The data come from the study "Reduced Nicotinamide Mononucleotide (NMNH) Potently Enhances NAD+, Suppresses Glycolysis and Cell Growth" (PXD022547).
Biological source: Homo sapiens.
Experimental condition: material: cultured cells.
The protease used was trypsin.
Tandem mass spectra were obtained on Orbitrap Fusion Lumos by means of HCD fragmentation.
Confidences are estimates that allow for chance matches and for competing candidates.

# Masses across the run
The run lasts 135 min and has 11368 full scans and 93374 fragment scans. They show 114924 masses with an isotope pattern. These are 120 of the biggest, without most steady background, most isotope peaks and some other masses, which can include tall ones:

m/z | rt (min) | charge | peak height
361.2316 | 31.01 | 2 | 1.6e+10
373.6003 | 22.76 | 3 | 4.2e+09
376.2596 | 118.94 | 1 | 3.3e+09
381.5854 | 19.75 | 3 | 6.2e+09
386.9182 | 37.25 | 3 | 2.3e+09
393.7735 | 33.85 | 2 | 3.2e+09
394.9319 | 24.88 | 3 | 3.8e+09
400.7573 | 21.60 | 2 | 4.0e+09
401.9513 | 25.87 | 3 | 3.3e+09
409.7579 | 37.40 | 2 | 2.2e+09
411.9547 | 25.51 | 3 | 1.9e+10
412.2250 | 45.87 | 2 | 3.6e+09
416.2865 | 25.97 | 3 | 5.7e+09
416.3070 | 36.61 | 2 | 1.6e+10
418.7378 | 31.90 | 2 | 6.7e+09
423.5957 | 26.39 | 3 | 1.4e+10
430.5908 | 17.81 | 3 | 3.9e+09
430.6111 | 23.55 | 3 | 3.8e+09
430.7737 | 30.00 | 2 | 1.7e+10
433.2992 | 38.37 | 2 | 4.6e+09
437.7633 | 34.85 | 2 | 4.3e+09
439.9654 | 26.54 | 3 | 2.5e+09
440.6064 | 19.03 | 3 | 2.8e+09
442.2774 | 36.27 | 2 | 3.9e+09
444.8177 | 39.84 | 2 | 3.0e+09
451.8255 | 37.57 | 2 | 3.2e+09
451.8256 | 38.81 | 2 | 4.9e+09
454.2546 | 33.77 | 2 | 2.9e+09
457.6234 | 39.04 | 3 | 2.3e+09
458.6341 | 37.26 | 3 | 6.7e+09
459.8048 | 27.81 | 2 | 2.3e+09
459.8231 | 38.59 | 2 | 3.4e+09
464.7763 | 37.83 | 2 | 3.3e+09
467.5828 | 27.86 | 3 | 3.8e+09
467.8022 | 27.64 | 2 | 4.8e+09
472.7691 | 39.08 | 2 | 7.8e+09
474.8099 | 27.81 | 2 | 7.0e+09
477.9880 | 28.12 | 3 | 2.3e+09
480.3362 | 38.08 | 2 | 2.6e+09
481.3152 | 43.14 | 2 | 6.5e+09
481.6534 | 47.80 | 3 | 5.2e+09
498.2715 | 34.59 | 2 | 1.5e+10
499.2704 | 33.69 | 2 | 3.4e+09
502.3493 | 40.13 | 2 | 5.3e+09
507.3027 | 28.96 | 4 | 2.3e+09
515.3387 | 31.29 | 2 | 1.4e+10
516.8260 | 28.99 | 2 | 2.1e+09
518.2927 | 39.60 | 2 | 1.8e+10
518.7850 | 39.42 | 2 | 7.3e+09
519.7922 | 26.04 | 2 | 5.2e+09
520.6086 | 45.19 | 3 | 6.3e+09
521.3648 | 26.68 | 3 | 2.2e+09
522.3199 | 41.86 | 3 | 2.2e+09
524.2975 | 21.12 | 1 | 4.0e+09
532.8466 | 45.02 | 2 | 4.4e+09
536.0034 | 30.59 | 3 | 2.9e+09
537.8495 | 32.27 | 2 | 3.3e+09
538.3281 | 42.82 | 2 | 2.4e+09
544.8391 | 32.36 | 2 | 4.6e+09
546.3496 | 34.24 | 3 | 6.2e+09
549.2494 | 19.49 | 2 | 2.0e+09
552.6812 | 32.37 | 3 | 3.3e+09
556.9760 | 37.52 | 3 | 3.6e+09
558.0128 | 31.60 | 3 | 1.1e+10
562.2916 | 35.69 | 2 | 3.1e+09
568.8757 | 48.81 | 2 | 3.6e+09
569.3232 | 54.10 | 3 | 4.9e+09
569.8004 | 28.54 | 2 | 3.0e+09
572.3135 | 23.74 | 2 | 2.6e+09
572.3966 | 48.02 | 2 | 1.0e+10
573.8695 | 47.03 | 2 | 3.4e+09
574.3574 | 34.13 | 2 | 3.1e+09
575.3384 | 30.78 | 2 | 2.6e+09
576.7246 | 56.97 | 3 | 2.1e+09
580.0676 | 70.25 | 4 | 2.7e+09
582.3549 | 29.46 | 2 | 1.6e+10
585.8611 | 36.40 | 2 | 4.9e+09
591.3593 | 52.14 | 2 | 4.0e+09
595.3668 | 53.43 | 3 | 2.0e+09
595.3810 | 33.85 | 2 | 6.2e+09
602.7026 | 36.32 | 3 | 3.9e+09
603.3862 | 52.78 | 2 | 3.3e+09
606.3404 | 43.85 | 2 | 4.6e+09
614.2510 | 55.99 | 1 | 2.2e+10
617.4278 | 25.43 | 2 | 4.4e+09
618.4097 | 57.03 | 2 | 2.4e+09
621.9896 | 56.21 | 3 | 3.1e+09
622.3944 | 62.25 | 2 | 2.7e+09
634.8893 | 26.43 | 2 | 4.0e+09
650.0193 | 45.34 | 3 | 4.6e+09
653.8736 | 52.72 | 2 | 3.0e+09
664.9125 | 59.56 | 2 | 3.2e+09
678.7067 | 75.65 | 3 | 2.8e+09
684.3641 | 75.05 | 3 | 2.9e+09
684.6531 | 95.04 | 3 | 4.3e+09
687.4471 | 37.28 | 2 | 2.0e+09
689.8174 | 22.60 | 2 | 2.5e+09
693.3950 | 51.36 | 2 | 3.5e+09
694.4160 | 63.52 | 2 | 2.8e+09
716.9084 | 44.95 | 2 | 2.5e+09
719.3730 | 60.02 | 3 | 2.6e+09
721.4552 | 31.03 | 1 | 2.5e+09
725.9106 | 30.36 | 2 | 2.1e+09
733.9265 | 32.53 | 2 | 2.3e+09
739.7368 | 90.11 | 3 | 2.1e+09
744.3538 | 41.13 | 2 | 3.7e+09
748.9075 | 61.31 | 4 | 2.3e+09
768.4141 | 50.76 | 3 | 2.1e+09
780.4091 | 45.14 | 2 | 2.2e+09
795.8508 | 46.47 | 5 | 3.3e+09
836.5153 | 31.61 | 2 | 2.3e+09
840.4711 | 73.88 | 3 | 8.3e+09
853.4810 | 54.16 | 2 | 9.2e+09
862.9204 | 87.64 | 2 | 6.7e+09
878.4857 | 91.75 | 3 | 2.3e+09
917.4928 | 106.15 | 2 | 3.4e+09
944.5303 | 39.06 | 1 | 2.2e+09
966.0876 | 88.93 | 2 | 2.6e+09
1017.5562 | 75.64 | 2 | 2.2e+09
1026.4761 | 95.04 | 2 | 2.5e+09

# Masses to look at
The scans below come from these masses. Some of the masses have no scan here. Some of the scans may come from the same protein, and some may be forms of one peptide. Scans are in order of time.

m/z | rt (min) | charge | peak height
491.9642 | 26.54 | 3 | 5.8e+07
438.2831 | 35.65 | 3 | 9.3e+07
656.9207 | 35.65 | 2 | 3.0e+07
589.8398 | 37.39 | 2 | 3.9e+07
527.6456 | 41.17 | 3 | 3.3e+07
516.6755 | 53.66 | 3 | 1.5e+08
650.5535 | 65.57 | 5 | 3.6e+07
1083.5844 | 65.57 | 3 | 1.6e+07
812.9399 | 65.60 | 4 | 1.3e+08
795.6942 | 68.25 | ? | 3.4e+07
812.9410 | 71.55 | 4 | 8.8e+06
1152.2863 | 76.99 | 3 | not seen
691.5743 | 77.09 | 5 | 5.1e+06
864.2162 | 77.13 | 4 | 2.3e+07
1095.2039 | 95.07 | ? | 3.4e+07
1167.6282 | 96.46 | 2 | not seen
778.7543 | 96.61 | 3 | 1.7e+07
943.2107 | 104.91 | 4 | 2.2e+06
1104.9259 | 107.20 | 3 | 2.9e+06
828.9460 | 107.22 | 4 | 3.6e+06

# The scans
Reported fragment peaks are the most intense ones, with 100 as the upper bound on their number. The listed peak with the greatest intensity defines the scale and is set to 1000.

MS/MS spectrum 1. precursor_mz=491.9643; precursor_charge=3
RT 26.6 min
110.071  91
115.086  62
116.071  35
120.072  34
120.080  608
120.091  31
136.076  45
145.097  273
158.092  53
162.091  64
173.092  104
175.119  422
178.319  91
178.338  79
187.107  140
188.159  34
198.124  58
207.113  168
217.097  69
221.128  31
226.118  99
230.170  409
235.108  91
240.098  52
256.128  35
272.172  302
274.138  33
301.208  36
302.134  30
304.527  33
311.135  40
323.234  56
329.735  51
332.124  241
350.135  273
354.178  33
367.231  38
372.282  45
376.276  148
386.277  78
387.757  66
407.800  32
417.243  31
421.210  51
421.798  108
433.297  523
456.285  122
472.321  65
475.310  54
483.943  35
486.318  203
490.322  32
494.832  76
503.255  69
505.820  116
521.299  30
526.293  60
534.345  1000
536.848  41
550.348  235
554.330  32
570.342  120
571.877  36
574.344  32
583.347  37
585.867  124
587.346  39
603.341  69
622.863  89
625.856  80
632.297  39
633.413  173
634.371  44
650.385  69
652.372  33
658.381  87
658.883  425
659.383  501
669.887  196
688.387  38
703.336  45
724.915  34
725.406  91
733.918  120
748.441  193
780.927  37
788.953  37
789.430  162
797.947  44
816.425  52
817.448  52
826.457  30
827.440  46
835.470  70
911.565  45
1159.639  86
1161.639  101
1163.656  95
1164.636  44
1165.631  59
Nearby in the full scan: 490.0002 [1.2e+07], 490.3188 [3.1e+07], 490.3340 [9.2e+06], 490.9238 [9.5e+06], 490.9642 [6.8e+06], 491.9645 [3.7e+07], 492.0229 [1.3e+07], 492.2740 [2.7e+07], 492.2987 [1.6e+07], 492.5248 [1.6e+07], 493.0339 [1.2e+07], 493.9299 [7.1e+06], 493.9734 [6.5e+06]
Possible identities:
* [TMT6plex]-AK[TMT6plex]LAEQAER - 90%
Protein: 14-3-3 protein epsilon (YWHAE, P62258) (or a close relative)
Ions assigned: y1 (175.119), whole tag (230.170), b6^2+ (550.348), b5^2+ (486.318), b7^2+ (585.867), b4^2+ (421.798), b3^2+ (386.277), y4 (503.255), b8^2+ (650.385), y1-17 (158.092), y7 (816.425), b2^2+ (329.735), y6 (703.336), y5 (632.297), y8^2+ (587.346), b1 (301.208)

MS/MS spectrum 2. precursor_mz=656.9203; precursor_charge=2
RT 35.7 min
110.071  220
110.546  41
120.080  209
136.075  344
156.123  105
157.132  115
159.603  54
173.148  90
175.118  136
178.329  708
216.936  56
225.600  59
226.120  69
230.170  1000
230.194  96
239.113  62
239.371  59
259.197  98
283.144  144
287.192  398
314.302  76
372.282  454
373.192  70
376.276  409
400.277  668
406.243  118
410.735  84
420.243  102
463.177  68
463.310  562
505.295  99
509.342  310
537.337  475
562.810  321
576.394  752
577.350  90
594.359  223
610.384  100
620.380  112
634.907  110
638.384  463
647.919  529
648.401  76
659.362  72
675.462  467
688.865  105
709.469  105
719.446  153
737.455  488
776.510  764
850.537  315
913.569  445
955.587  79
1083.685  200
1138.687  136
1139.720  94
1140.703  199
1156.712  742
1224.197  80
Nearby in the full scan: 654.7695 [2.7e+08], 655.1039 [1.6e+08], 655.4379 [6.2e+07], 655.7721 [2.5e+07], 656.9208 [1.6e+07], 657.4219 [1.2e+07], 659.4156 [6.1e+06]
Possible identities:
* [TMT6plex]-GLHTVLSK[TMT6plex] - 99%
Protein: Mid1-interacting protein 1 (MID1IP1, Q9NPA3)
Ions assigned: whole tag (230.170), y5 (776.510), y3 (576.394), b2 (400.277), y2 (463.310), precursor-18^2+ (647.919), b5 (737.455), b3 (537.337), y4 (675.462), b4 (638.384), a2 (372.282), y6 (913.569), y1 (376.276), b1 (287.192), b6 (850.537), a3 (509.342), imm(H) (110.071), b5-18 (719.446), a1 (259.197), internal HT (239.113)

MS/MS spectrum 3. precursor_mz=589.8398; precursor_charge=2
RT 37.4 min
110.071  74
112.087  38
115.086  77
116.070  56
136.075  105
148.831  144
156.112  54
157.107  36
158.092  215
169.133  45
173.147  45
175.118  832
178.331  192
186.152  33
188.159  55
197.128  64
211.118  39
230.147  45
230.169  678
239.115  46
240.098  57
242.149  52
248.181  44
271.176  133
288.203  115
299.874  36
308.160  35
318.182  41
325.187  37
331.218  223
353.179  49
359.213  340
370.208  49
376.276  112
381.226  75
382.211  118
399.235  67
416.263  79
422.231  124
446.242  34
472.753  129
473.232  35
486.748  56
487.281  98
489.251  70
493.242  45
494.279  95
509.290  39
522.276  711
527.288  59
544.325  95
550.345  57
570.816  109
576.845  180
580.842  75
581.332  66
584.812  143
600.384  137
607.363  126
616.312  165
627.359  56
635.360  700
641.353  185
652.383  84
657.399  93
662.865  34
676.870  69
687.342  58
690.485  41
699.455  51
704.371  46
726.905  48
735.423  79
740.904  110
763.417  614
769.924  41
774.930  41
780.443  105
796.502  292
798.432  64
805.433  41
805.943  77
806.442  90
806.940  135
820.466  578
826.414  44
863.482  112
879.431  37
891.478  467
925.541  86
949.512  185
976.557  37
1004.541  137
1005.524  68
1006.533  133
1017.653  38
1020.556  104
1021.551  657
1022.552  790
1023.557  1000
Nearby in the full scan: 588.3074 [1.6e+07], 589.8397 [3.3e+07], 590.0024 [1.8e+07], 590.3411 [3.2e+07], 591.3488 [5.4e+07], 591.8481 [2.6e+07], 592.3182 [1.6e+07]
Possible identities:
* [TMT6plex]-EYIQQLR - 85%
* [TMT6plex]-EYLQQLR - 15%
Leucine and isoleucine cannot be told apart here.
Protein: Large ribosomal subunit protein uL22m (MRPL22, Q9NWU5) (or a close relative)
Ions assigned (best match): y1 (175.118), b2 (522.276), b3 (635.360), whole tag (230.169), b4 (763.417), y6 (820.466), b5 (891.478), b1 (359.213), a1 (331.218), y1-17 (158.092), y2-17 (271.176), a3 (607.363), y2 (288.203), a5 (863.482), imm(Y) (136.075), y4 (544.325), a2 (494.279), y5 (657.399), a4 (735.423), y3 (416.263), y3-17 (399.235), precursor-17^2+ (581.332), y4-17 (527.288), internal IQQ (370.208), imm(R-17) (112.087), y1-18 (157.107)

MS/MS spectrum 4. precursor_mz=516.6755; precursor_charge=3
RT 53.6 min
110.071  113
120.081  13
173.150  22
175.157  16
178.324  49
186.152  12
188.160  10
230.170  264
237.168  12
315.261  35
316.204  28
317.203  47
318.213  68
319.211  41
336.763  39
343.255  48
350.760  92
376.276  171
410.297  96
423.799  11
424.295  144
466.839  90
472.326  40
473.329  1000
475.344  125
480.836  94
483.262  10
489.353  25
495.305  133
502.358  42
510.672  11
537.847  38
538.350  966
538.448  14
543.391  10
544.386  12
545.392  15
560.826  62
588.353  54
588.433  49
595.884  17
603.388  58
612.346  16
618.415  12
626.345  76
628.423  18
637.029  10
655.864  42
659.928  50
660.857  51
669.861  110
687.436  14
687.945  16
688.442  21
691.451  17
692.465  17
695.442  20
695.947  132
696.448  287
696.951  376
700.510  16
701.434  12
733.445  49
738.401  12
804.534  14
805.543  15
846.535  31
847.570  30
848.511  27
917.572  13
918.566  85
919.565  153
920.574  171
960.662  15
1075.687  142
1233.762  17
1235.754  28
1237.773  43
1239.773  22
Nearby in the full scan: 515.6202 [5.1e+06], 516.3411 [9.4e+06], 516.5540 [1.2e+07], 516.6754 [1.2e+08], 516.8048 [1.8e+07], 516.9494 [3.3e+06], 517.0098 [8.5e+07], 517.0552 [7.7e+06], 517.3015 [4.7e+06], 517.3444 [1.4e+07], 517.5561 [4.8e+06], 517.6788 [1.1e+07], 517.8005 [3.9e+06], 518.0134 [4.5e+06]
Possible identities:
* [TMT6plex]-LK[TMT6plex]FIDPK[TMT6plex] - 99%
Protein: ATP-dependent RNA helicase DDX19A (DDX19A, Q9NUU7) (or a close relative)
Ions assigned: y2 (473.329), b5^2+ (538.350), whole tag (230.170), y1 (376.276), b3^2+ (424.295), b5 (1075.687), b4^2+ (480.836), b2^2+ (350.760), y6^2+ (603.388), y3 (588.353), internal K[TMT6plex]FID (733.445), b1 (343.255), b4-17^2+ (472.326), a1 (315.261), y5 (848.511), b2 (700.510), b4 (960.662), imm(F) (120.081), y4 (701.434), internal K[TMT6plex]FI (618.415), y2^2+ (237.168), precursor-18^3+ (510.672)

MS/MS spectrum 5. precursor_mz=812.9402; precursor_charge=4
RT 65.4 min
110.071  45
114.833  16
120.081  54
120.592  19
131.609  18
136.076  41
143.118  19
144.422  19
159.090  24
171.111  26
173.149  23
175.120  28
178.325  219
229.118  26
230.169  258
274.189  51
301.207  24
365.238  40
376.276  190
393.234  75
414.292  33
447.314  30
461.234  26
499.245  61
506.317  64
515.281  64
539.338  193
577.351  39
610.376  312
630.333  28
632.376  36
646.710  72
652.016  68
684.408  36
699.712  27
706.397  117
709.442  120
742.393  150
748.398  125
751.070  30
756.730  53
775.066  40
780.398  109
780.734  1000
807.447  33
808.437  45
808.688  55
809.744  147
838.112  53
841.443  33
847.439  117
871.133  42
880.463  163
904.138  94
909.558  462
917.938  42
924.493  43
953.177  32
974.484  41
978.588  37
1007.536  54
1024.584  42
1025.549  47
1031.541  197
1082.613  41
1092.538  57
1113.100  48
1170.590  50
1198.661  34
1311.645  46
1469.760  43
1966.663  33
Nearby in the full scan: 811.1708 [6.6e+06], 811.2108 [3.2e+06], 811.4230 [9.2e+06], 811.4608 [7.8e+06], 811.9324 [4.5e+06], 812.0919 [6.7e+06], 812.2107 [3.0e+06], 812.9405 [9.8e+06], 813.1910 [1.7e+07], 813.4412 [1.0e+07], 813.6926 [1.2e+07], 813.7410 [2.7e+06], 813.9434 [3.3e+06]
Possible identities:
* [TMT6plex]-YLAEFATGNDRK[TMT6plex]EAAEN[Deamidated]SLVAYK[TMT6plex] - 98%
Protein: 14-3-3 protein epsilon (YWHAE, P62258)
Ions assigned: b17^3+ (780.734), y6 (909.558), y3 (610.376), whole tag (230.169), y2 (539.338), y1 (376.276), b20^3+ (880.463), b16^3+ (742.393), b18^3+ (809.744), y4 (709.442), b19^3+ (847.439), b4 (706.397), b21^3+ (904.138), b1 (393.234), y13^3+ (646.710), b13^3+ (652.016), b2 (506.317), precursor-17^4+ (808.688), b7-18 (1007.536), imm(F) (120.081), b17^2+ (1170.590), b7 (1025.549), b10 (1311.645), precursor-18^4+ (808.437), b6 (924.493), y7 (1024.584), imm(Y) (136.076), a1 (365.238), b3 (577.351), y18^2+ (1198.661), internal VA (171.111), internal VA-28 (143.118)

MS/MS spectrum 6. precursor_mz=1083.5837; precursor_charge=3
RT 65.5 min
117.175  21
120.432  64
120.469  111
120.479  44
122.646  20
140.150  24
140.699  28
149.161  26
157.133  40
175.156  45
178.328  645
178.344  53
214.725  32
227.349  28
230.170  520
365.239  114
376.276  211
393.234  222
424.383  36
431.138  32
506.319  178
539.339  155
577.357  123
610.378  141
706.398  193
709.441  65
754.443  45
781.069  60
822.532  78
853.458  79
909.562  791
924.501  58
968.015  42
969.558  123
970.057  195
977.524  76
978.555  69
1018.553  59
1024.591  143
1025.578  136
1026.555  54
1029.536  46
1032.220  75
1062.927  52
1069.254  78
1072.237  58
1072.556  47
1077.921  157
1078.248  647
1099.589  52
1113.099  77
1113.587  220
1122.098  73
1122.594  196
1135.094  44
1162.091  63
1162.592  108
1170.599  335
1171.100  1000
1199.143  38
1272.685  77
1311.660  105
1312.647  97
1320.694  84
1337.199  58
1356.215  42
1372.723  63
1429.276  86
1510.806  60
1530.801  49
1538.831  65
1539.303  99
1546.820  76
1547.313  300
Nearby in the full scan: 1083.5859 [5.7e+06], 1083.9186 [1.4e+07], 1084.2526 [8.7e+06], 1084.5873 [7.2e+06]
The same neutral mass as scan 5, in a different charge state and at about the same time. The peaks in common include scan 5's b6, b17^2+, y1, y2, y3, y4, y6 and y7.
Possible identities:
* [TMT6plex]-YLAEFATGNDRK[TMT6plex]EAAEN[Deamidated]SLVAYK[TMT6plex] - 99%
Protein: 14-3-3 protein epsilon (YWHAE, P62258)
Ions assigned: y6 (909.562), whole tag (230.170), b17^2+ (1170.599), b1 (393.234), y1 (376.276), y13^2+ isotope (970.057), b4 (706.398), b2 (506.319), precursor-17^3+ (1077.921), y2 (539.339), y7 (1024.591), y3 (610.378), b3 (577.357), y13^2+ (969.558), a1 (365.239), b17-17^2+ isotope (1162.592), b5 (853.458), y5 (822.532), b13^2+ (977.524), y4 (709.441), b17-17^2+ (1162.091), y14-17^2+ (1018.553), b6 (924.501)

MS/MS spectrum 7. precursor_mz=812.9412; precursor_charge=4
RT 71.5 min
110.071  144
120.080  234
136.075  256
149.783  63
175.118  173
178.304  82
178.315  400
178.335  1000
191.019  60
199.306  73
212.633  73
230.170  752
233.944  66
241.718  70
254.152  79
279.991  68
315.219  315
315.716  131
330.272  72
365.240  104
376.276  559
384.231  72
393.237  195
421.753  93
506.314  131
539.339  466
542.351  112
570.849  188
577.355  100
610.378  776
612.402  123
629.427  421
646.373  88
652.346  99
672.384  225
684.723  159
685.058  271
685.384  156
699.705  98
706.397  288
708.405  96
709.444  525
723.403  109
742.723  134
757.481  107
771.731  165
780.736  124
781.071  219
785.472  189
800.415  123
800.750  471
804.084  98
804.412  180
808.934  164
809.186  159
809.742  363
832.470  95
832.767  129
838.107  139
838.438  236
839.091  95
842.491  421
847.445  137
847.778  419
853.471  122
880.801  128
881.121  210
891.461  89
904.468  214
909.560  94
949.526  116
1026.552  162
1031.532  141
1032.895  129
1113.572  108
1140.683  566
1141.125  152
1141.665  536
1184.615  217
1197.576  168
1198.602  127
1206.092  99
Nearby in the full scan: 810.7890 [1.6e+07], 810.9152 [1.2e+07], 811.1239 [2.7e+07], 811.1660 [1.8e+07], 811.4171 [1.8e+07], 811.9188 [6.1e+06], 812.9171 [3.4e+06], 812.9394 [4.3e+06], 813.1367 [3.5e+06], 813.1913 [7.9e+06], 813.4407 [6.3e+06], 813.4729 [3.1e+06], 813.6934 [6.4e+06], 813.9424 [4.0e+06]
Same precursor as scan 5, but 6 min later. A modification may sit on another residue here, which would move the fragments between the two sites. The peaks in common include that scan's b17^3+, b18^3+, b19^3+, y1, y2, y3, y4 and y6.
Possible identities:
* [TMT6plex]-YLAEFATGN[Deamidated]DRK[TMT6plex]EAAENSLVAYK[TMT6plex] - 70%
* [TMT6plex]-YLAEFATGNDRK[TMT6plex]EAAEN[Deamidated]SLVAYK[TMT6plex] - 10%
Positional isomers that this scan does not fully resolve.
Protein: 14-3-3 protein epsilon (YWHAE, P62258), if the peptide is right
Ions assigned (best match): y3 (610.378), whole tag (230.170), y1 (376.276), y4 (709.444), y2 (539.339), b18^3+ (809.742), b4 (706.397), y14^3+ isotope (685.058), imm(Y) (136.075), imm(F) (120.080), b17^3+ isotope (781.071), b1 (393.237), b9 (1197.576), y14^3+ (684.723), b19^3+ (847.445), b16^3+ (742.723), b2 (506.314), b17^3+ (780.736), b5 (853.471), b16^2+ (1113.572), a1 (365.240), b3 (577.355), b13^3+ (652.346), b15^3+ (699.705), y6 (909.560), y20^3+ (891.461), y13^3+ (646.373)

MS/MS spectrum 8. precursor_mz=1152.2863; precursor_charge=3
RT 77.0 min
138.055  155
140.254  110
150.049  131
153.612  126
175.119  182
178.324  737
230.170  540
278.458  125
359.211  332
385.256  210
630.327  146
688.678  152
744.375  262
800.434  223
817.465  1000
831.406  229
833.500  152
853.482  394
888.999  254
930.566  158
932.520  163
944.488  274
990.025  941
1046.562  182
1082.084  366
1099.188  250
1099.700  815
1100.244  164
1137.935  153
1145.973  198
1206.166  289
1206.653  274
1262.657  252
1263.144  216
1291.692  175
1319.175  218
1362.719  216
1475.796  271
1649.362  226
Possible identities:
* [TMT6plex]-EAAENSLVAYK[TMT6plex]AASDIAMTELPPTHPIR selected as M+1 - 99%
Protein: 14-3-3 protein epsilon (YWHAE, P62258)
Ions assigned: y7 (817.465), b15^2+ (990.025), whole tag (230.170), b12^2+ (853.482), b17^2+ (1082.084), b1 (359.211), y20^2+ (1206.166), b7 (944.488), y13 (1475.796), b5 (744.375), b13^2+ (888.999), b20^2+ (1262.657), b6 (831.406), y7-17 (800.434), b21^2+ (1319.175), y12 (1362.719), y3 (385.256), precursor-18^3+ (1145.973), y1 (175.119), b16^2+ (1046.562), y11 (1291.692), b14^2+ (932.520), y8 (930.566), b4 (630.327)

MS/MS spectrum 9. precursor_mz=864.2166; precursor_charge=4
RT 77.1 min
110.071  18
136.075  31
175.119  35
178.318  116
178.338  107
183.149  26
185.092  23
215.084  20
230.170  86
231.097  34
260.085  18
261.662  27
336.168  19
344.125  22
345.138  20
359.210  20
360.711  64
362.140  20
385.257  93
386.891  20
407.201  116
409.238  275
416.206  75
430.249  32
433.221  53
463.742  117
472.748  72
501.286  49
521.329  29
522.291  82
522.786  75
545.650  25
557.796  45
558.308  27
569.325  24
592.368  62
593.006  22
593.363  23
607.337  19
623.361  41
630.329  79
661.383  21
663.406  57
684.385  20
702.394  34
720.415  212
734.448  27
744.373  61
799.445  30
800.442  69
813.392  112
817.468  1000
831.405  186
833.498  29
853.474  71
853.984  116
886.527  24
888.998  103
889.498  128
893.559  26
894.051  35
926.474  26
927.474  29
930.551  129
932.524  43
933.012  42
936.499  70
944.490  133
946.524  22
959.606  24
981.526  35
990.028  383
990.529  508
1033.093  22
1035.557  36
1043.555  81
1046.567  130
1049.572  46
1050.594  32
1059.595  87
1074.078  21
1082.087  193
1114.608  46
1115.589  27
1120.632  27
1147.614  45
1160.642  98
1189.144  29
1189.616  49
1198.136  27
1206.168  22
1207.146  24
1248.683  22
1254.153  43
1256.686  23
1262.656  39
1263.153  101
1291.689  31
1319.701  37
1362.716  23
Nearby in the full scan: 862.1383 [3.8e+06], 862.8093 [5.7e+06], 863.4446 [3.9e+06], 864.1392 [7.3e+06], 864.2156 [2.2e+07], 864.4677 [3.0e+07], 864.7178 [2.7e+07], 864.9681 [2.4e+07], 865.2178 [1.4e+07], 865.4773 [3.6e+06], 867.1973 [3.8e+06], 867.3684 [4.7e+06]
Possible identities:
* [TMT6plex]-EAAENSLVAYK[TMT6plex]AASDIAMTELPPTHPIR - 99%
Protein: 14-3-3 protein epsilon (YWHAE, P62258)
Ions assigned: y7 (817.468), b15^2+ isotope (990.529), b15^2+ (990.028), y7^2+ (409.238), y6 (720.415), b17^2+ (1082.087), b6 (831.405), b7 (944.490), b16^2+ (1046.567), y8 (930.551), b13^2+ isotope (889.498), b6-18 (813.392), b13^2+ (888.998), b20^2+ isotope (1263.153), y10 (1160.642), y3 (385.257), y9 (1059.595), whole tag (230.170), b8 (1043.555), b4 (630.329), b12^2+ (853.474), y7-17 (800.442), y6^2+ (360.711), internal AYK[TMT6plex] (592.368), b5 (744.373), internal AYK[TMT6plex]A (663.406), internal PPTH (433.221), b3 (501.286), b19-17^2+ (1189.616), b9 (1114.608), b18^2+ (1147.614), b20-17^2+ (1254.153), b14^2+ (932.524), y5 (623.361), b20^2+ (1262.656), y1 (175.119), b15-17^2+ (981.526), internal TE (231.097), b2 (430.249), y11 (1291.689), imm(Y) (136.075), internal YK[TMT6plex] (521.329), b7-17 (927.474), y4^2+ (261.662), b19^2+ (1198.136), b7-18 (926.474), y12 (1362.716), internal MTE-18 (344.125), internal MTE (362.140), internal AASD (345.138), b1 (359.210), internal PTH (336.168), imm(H) (110.071)

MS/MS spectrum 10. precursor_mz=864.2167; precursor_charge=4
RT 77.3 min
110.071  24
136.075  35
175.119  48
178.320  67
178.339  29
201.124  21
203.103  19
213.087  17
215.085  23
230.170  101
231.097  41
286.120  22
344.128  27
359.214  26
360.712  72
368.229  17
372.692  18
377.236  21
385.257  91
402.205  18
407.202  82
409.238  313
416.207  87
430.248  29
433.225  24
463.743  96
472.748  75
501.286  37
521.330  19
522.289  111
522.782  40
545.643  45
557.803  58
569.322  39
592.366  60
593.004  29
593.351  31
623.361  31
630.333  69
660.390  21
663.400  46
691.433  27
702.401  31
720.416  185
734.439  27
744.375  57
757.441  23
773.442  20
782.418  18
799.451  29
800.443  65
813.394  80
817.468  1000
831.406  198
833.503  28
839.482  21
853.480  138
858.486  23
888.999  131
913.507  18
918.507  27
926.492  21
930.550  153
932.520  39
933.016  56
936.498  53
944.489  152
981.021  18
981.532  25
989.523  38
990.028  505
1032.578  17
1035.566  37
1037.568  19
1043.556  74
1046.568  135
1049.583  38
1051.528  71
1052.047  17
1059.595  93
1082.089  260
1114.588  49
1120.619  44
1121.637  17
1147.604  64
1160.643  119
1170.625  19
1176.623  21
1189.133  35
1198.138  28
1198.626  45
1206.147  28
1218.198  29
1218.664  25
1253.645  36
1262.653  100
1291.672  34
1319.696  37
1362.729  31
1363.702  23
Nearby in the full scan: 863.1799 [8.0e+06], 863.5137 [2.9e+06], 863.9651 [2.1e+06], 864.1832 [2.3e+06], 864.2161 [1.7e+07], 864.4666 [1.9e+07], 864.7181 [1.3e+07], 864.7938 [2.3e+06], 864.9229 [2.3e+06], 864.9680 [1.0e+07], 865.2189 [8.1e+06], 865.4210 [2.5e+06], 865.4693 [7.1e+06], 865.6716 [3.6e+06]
The same precursor as scan 9 and at about the same time. Recurring here: that scan's y6^2+, y7, y7^2+, y8, y9, y10, y11 and y12.
Possible identities:
* [TMT6plex]-EAAENSLVAYK[TMT6plex]AASDIAMTELPPTHPIR - 99%
Protein: 14-3-3 protein epsilon (YWHAE, P62258)
Ions assigned: y7 (817.468), b15^2+ (990.028), y7^2+ (409.238), b17^2+ (1082.089), b6 (831.406), y6 (720.416), y8 (930.550), b7 (944.489), b12^2+ (853.480), b16^2+ (1046.568), b13^2+ (888.999), y10 (1160.643), whole tag (230.170), b20^2+ (1262.653), y9 (1059.595), y3 (385.257), b6-18 (813.394), b8 (1043.556), y6^2+ (360.712), b4 (630.333), y7-17 (800.443), b18^2+ (1147.604), internal AYK[TMT6plex] (592.366), b5 (744.375), b14^2+ isotope (933.016), b9 (1114.588), y1 (175.119), internal AYK[TMT6plex]A (663.400), internal TE (231.097), b14^2+ (932.520), b3 (501.286), b20-18^2+ (1253.645), b19-18^2+ (1189.133), imm(Y) (136.075), y11 (1291.672), y5 (623.361), y6-18 (702.401), y12 (1362.729), b2 (430.248), y7-18 (799.451), y20^2+ (1206.147), b19^2+ (1198.138), internal VAYK[TMT6plex] (691.433), b1 (359.214), imm(H) (110.071), internal SL (201.124), b7-18 (926.492), internal TE-28 (203.103), b16-18^2+ (1037.568), y19^2+ (1170.625), internal YK[TMT6plex] (521.330), b15-18^2+ (981.021), internal TE-18 (213.087), y3-17 (368.229)

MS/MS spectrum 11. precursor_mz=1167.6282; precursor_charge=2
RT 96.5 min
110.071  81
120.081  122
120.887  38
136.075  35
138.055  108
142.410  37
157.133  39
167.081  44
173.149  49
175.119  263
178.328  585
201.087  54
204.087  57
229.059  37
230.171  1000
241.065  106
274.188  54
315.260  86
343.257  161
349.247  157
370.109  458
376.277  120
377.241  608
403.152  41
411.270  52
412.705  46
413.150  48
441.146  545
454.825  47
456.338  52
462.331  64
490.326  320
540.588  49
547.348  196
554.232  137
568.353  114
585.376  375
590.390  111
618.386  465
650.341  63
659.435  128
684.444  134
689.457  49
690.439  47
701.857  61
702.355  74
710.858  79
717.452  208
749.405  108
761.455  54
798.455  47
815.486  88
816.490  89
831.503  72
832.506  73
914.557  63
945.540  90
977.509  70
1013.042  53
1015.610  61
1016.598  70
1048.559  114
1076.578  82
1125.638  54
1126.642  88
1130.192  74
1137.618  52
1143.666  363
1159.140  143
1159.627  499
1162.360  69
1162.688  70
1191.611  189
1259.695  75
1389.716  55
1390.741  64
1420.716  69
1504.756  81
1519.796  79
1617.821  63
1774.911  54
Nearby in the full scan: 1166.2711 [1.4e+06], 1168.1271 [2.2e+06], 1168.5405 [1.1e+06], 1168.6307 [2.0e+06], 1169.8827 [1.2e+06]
Possible identities:
* [TMT6plex]-FIGAVNNMDQTVMVPSLLR - 99%
Protein: Mid1-interacting protein 1 (MID1IP1, Q9NPA3)
Ions assigned: whole tag (230.171), b1 (377.241), b4 (618.386), y5 (585.376), y10 (1143.666), b2 (490.326), y1 (175.119), b5 (717.452), b3 (547.348), b9 (1191.611), a1 (349.247), y6 (684.444), imm(F) (120.081), y5-17 (568.353), a4 (590.390), b7 (945.540), y7 isotope (816.490), y10-17 (1126.642), y7 (815.486), b8 (1076.578), b12 (1519.796), b6 isotope (832.506), b6 (831.503), b11 (1420.716), a2 (462.331), y14 (1617.821), y8 (914.557), y9 (1015.610), y12 (1389.716), y10-18 (1125.638), a5 (689.457), y7-17 (798.455)

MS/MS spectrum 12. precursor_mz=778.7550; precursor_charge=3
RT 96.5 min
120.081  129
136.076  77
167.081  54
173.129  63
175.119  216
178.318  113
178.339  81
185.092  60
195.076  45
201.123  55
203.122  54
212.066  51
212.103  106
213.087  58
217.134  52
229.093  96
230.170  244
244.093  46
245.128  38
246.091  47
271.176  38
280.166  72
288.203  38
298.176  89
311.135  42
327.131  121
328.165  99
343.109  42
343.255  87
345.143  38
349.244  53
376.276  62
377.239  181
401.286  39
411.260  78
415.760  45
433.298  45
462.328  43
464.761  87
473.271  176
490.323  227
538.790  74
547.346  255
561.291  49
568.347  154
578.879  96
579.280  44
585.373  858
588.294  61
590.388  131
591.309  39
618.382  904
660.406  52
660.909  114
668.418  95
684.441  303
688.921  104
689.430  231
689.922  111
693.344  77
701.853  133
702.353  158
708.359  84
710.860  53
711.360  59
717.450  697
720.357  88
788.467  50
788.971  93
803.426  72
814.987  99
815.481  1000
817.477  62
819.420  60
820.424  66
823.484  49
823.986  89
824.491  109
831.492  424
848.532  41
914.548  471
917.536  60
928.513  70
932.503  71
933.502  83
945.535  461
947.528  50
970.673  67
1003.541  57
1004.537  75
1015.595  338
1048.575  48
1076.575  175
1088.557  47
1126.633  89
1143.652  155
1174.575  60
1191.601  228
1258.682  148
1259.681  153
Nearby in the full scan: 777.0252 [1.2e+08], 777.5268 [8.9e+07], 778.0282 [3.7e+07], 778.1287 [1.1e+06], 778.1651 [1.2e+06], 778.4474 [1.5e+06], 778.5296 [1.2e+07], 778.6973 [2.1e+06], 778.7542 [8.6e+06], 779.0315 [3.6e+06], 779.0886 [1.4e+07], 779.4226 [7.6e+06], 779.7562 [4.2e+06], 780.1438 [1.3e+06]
Same neutral mass as scan 11, in a different charge state and at about the same time. Shared peaks include scan 11's b9, y1, y5, y6, y7, y8, y9 and y10.
Possible identities:
* [TMT6plex]-FIGAVNNMDQTVMVPSLLR - 99%
Protein: Mid1-interacting protein 1 (MID1IP1, Q9NPA3)
Ions assigned: y7 (815.481), b4 (618.382), y5 (585.373), b5 (717.450), y8 (914.548), b7 (945.535), b6 (831.492), y9 (1015.595), y6 (684.441), b3 (547.346), whole tag (230.170), b9 (1191.601), b2 (490.323), y1 (175.119), b1 (377.239), b8 (1076.575), y10 (1143.652), y5-17 (568.347), y11 isotope (1259.681), y11 (1258.682), a4 (590.388), imm(F) (120.081), internal DQT-18 (327.131), internal NN (229.093), internal PSL (298.176), y10-17 (1126.633), internal PSLL (411.260), internal PSL-18 (280.166), b7-17 (928.513), internal TV-28 (173.129), internal PS (185.092), a7 (917.536), b9-17 (1174.575), internal TV (201.123), internal PS-18 (167.081), a1 (349.244), a8 (1048.575), internal NM (246.091), internal DQ (244.093), a2 (462.328), y3 (401.286), y2-17 (271.176), internal DQT (345.143), y2 (288.203)

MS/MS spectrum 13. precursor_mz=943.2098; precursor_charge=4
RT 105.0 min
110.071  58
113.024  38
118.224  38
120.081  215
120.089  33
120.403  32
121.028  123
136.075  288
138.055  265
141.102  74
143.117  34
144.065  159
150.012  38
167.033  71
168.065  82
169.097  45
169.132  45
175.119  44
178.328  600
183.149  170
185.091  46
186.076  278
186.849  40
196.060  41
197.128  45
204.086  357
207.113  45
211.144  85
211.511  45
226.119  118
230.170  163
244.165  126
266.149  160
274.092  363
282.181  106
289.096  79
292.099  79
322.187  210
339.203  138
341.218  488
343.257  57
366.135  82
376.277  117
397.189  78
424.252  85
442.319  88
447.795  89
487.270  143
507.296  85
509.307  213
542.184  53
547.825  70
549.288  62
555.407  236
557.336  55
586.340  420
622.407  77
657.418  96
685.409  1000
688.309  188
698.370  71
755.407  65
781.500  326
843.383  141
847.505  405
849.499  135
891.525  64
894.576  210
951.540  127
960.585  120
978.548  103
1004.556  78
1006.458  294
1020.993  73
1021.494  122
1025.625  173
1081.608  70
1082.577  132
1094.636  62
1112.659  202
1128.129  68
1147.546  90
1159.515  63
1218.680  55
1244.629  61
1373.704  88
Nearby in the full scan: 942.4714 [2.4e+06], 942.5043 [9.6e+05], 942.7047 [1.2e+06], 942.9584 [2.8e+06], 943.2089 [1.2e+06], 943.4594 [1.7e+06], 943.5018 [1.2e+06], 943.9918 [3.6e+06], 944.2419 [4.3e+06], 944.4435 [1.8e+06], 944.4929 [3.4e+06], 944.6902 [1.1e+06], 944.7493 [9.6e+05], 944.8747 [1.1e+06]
Possible identities: no reliable match

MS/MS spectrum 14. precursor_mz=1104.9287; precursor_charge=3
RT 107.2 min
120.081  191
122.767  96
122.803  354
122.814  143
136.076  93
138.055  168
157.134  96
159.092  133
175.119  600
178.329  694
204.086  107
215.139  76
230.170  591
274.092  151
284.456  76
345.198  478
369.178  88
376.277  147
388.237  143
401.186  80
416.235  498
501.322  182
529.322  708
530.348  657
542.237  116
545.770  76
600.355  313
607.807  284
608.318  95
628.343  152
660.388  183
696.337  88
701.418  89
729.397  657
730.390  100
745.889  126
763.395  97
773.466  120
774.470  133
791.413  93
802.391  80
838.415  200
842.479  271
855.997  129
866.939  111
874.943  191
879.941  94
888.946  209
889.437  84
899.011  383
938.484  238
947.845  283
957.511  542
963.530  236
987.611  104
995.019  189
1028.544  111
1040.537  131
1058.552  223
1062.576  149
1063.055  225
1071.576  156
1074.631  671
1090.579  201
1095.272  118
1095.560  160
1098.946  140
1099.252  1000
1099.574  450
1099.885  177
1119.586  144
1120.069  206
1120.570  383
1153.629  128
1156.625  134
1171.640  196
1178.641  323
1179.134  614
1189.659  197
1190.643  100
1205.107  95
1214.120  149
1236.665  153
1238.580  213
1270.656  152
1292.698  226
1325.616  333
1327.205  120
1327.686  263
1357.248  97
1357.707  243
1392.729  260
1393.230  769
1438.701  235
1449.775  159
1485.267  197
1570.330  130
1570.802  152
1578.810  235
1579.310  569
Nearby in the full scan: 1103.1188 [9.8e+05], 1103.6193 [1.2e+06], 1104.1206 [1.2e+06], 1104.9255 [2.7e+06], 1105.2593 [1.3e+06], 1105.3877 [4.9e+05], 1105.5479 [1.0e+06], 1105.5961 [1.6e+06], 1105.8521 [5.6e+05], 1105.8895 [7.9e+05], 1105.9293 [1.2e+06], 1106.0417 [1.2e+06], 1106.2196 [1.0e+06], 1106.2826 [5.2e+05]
Possible identities:
* [TMT6plex]-DAIAELDTLSEESYK[TMT6plex]DSTLIMQLLR - 99%
Protein: 14-3-3 protein epsilon (YWHAE, P62258)
Ions assigned: precursor-17^3+ (1099.252), b21^2+ isotope (1393.230), b3 (529.322), y9 (1074.631), b5 (729.397), y18^2+ isotope (1179.134), y1 (175.119), whole tag (230.170), b7 (957.511), b2 (416.235), b1 (345.198), b16^2+ isotope (1120.570), y13^2+ (899.011), y18^2+ (1178.641), b4 (600.355), b6 (842.479), b21^2+ (1392.729), y14^2+ (963.530), y20^2+ (1292.698), y16-17^2+ (1063.055), b8 (1058.552), b16^2+ (1120.069), y10 (1189.659), b9 (1171.640), y5 (660.388), a3 (501.322), y16^2+ (1071.576), b19^2+ (1270.656), b15^2+ (1062.576), b18^2+ (1214.120), y17-17^2+ (1119.586), a2 (388.237), b8-18 (1040.537), b9-18 (1153.629), y6 (773.466), b20^2+ (1327.205), y8 (987.611), b18-18^2+ (1205.107), imm(Y) (136.076), internal TL (215.139)

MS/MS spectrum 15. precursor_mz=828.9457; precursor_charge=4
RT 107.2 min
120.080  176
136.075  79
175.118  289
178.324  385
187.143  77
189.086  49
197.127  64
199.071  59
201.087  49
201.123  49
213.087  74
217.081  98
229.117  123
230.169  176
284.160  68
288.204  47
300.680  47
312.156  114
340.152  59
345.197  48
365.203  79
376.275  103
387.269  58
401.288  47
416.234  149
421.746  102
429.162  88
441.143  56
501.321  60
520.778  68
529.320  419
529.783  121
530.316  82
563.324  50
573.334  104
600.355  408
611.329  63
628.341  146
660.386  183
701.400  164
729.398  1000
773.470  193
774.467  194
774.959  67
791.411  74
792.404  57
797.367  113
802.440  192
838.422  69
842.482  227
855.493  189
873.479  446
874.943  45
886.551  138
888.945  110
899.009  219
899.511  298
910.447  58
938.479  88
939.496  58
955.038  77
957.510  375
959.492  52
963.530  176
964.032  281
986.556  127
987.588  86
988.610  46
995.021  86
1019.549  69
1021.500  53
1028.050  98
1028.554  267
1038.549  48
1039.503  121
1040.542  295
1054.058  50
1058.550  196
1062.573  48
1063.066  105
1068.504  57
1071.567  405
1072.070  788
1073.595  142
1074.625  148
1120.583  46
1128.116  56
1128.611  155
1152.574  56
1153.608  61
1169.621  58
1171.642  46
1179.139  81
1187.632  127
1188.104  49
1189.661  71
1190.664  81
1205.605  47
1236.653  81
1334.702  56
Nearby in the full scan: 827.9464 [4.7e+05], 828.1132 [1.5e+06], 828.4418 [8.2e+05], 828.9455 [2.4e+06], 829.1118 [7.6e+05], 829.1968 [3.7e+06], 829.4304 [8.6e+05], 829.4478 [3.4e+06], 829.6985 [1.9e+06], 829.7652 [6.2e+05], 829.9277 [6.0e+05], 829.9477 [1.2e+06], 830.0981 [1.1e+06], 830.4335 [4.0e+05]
Same neutral mass as scan 14, at another charge and at about the same time. Recurring here: that scan's y1, y5, y6, y9, y10, y13^2+, y14^2+ and y16^2+.
Possible identities:
* [TMT6plex]-DAIAELDTLSEESYK[TMT6plex]DSTLIMQLLR - 99%
Protein: 14-3-3 protein epsilon (YWHAE, P62258)
Ions assigned: b5 (729.398), y16^2+ isotope (1072.070), b3 (529.320), b4 (600.355), y16^2+ (1071.567), b7 (957.510), y13^2+ isotope (899.511), b8-18 (1040.542), y1 (175.118), y14^2+ isotope (964.032), b6 (842.482), y13^2+ (899.009), b8 (1058.550), y6 isotope (774.467), y6 (773.470), y12^2+ (855.493), y5 (660.386), y14^2+ (963.530), whole tag (230.169), a5 (701.400), b2 (416.234), y9 (1074.625), y7 (886.551), internal LD (229.117), y16-17^2+ (1063.066), internal DT (217.081), y15^2+ (1028.050), y10 isotope (1190.664), imm(Y) (136.075), y10 (1189.661), y15-17^2+ (1019.549), a3 (501.321), internal DT-18 (199.071), y18-18^2+ (1169.621), b7-18 (939.496), y17^2+ (1128.116), internal AE (201.087), internal ST (189.086), internal LS (201.123), b1 (345.197), y2 (288.204), y3 (401.288), b18-17^2+ (1205.605), b9 (1171.642)

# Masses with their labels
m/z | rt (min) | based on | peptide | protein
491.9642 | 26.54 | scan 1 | [TMT6plex]-AK[TMT6plex]LAEQAER | YWHAE (or a close relative)
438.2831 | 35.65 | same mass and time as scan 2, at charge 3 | [TMT6plex]-GLHTVLSK[TMT6plex] | MID1IP1
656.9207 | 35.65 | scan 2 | [TMT6plex]-GLHTVLSK[TMT6plex] | MID1IP1
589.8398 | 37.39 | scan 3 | [TMT6plex]-EYIQQLR | MRPL22 (or a close relative)
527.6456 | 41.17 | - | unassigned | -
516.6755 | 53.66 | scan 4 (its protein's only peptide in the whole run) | [TMT6plex]-LK[TMT6plex]FIDPK[TMT6plex] | DDX19A (or a close relative) (rests on one peptide)
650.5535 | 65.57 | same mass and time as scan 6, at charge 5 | [TMT6plex]-YLAEFATGNDRK[TMT6plex]EAAEN[Deamidated]SLVAYK[TMT6plex] | YWHAE
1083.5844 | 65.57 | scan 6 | [TMT6plex]-YLAEFATGNDRK[TMT6plex]EAAEN[Deamidated]SLVAYK[TMT6plex] | YWHAE
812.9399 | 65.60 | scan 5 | [TMT6plex]-YLAEFATGNDRK[TMT6plex]EAAEN[Deamidated]SLVAYK[TMT6plex] | YWHAE
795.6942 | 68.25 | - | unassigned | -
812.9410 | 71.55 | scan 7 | [TMT6plex]-YLAEFATGN[Deamidated]DRK[TMT6plex]EAAENSLVAYK[TMT6plex] (uncertain) | YWHAE, if the peptide is right
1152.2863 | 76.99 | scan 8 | [TMT6plex]-EAAENSLVAYK[TMT6plex]AASDIAMTELPPTHPIR selected as M+1 | YWHAE
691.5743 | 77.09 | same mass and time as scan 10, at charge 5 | [TMT6plex]-EAAENSLVAYK[TMT6plex]AASDIAMTELPPTHPIR | YWHAE
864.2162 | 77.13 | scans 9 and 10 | [TMT6plex]-EAAENSLVAYK[TMT6plex]AASDIAMTELPPTHPIR | YWHAE
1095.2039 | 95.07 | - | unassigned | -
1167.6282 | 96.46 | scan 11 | [TMT6plex]-FIGAVNNMDQTVMVPSLLR | MID1IP1
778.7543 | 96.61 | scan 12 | [TMT6plex]-FIGAVNNMDQTVMVPSLLR | MID1IP1
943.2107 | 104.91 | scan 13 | unassigned | -
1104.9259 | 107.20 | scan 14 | [TMT6plex]-DAIAELDTLSEESYK[TMT6plex]DSTLIMQLLR | YWHAE
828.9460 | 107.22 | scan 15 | [TMT6plex]-DAIAELDTLSEESYK[TMT6plex]DSTLIMQLLR | YWHAE

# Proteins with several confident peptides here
- Scans 1, 5, 6, 8, 9, 10, 14 and 15: 4 peptides of 14-3-3 protein epsilon (YWHAE, P62258). These scans cover residues 11-19, 131-170 and 201-225 of its 255 residues. 1 of the peptides could also come from a close relative. Scan 7 may belong here too.
- Scans 2, 11 and 12: 2 peptides of Mid1-interacting protein 1 (MID1IP1, Q9NPA3). These scans cover residues 21-39 and 153-160 of its 183 residues.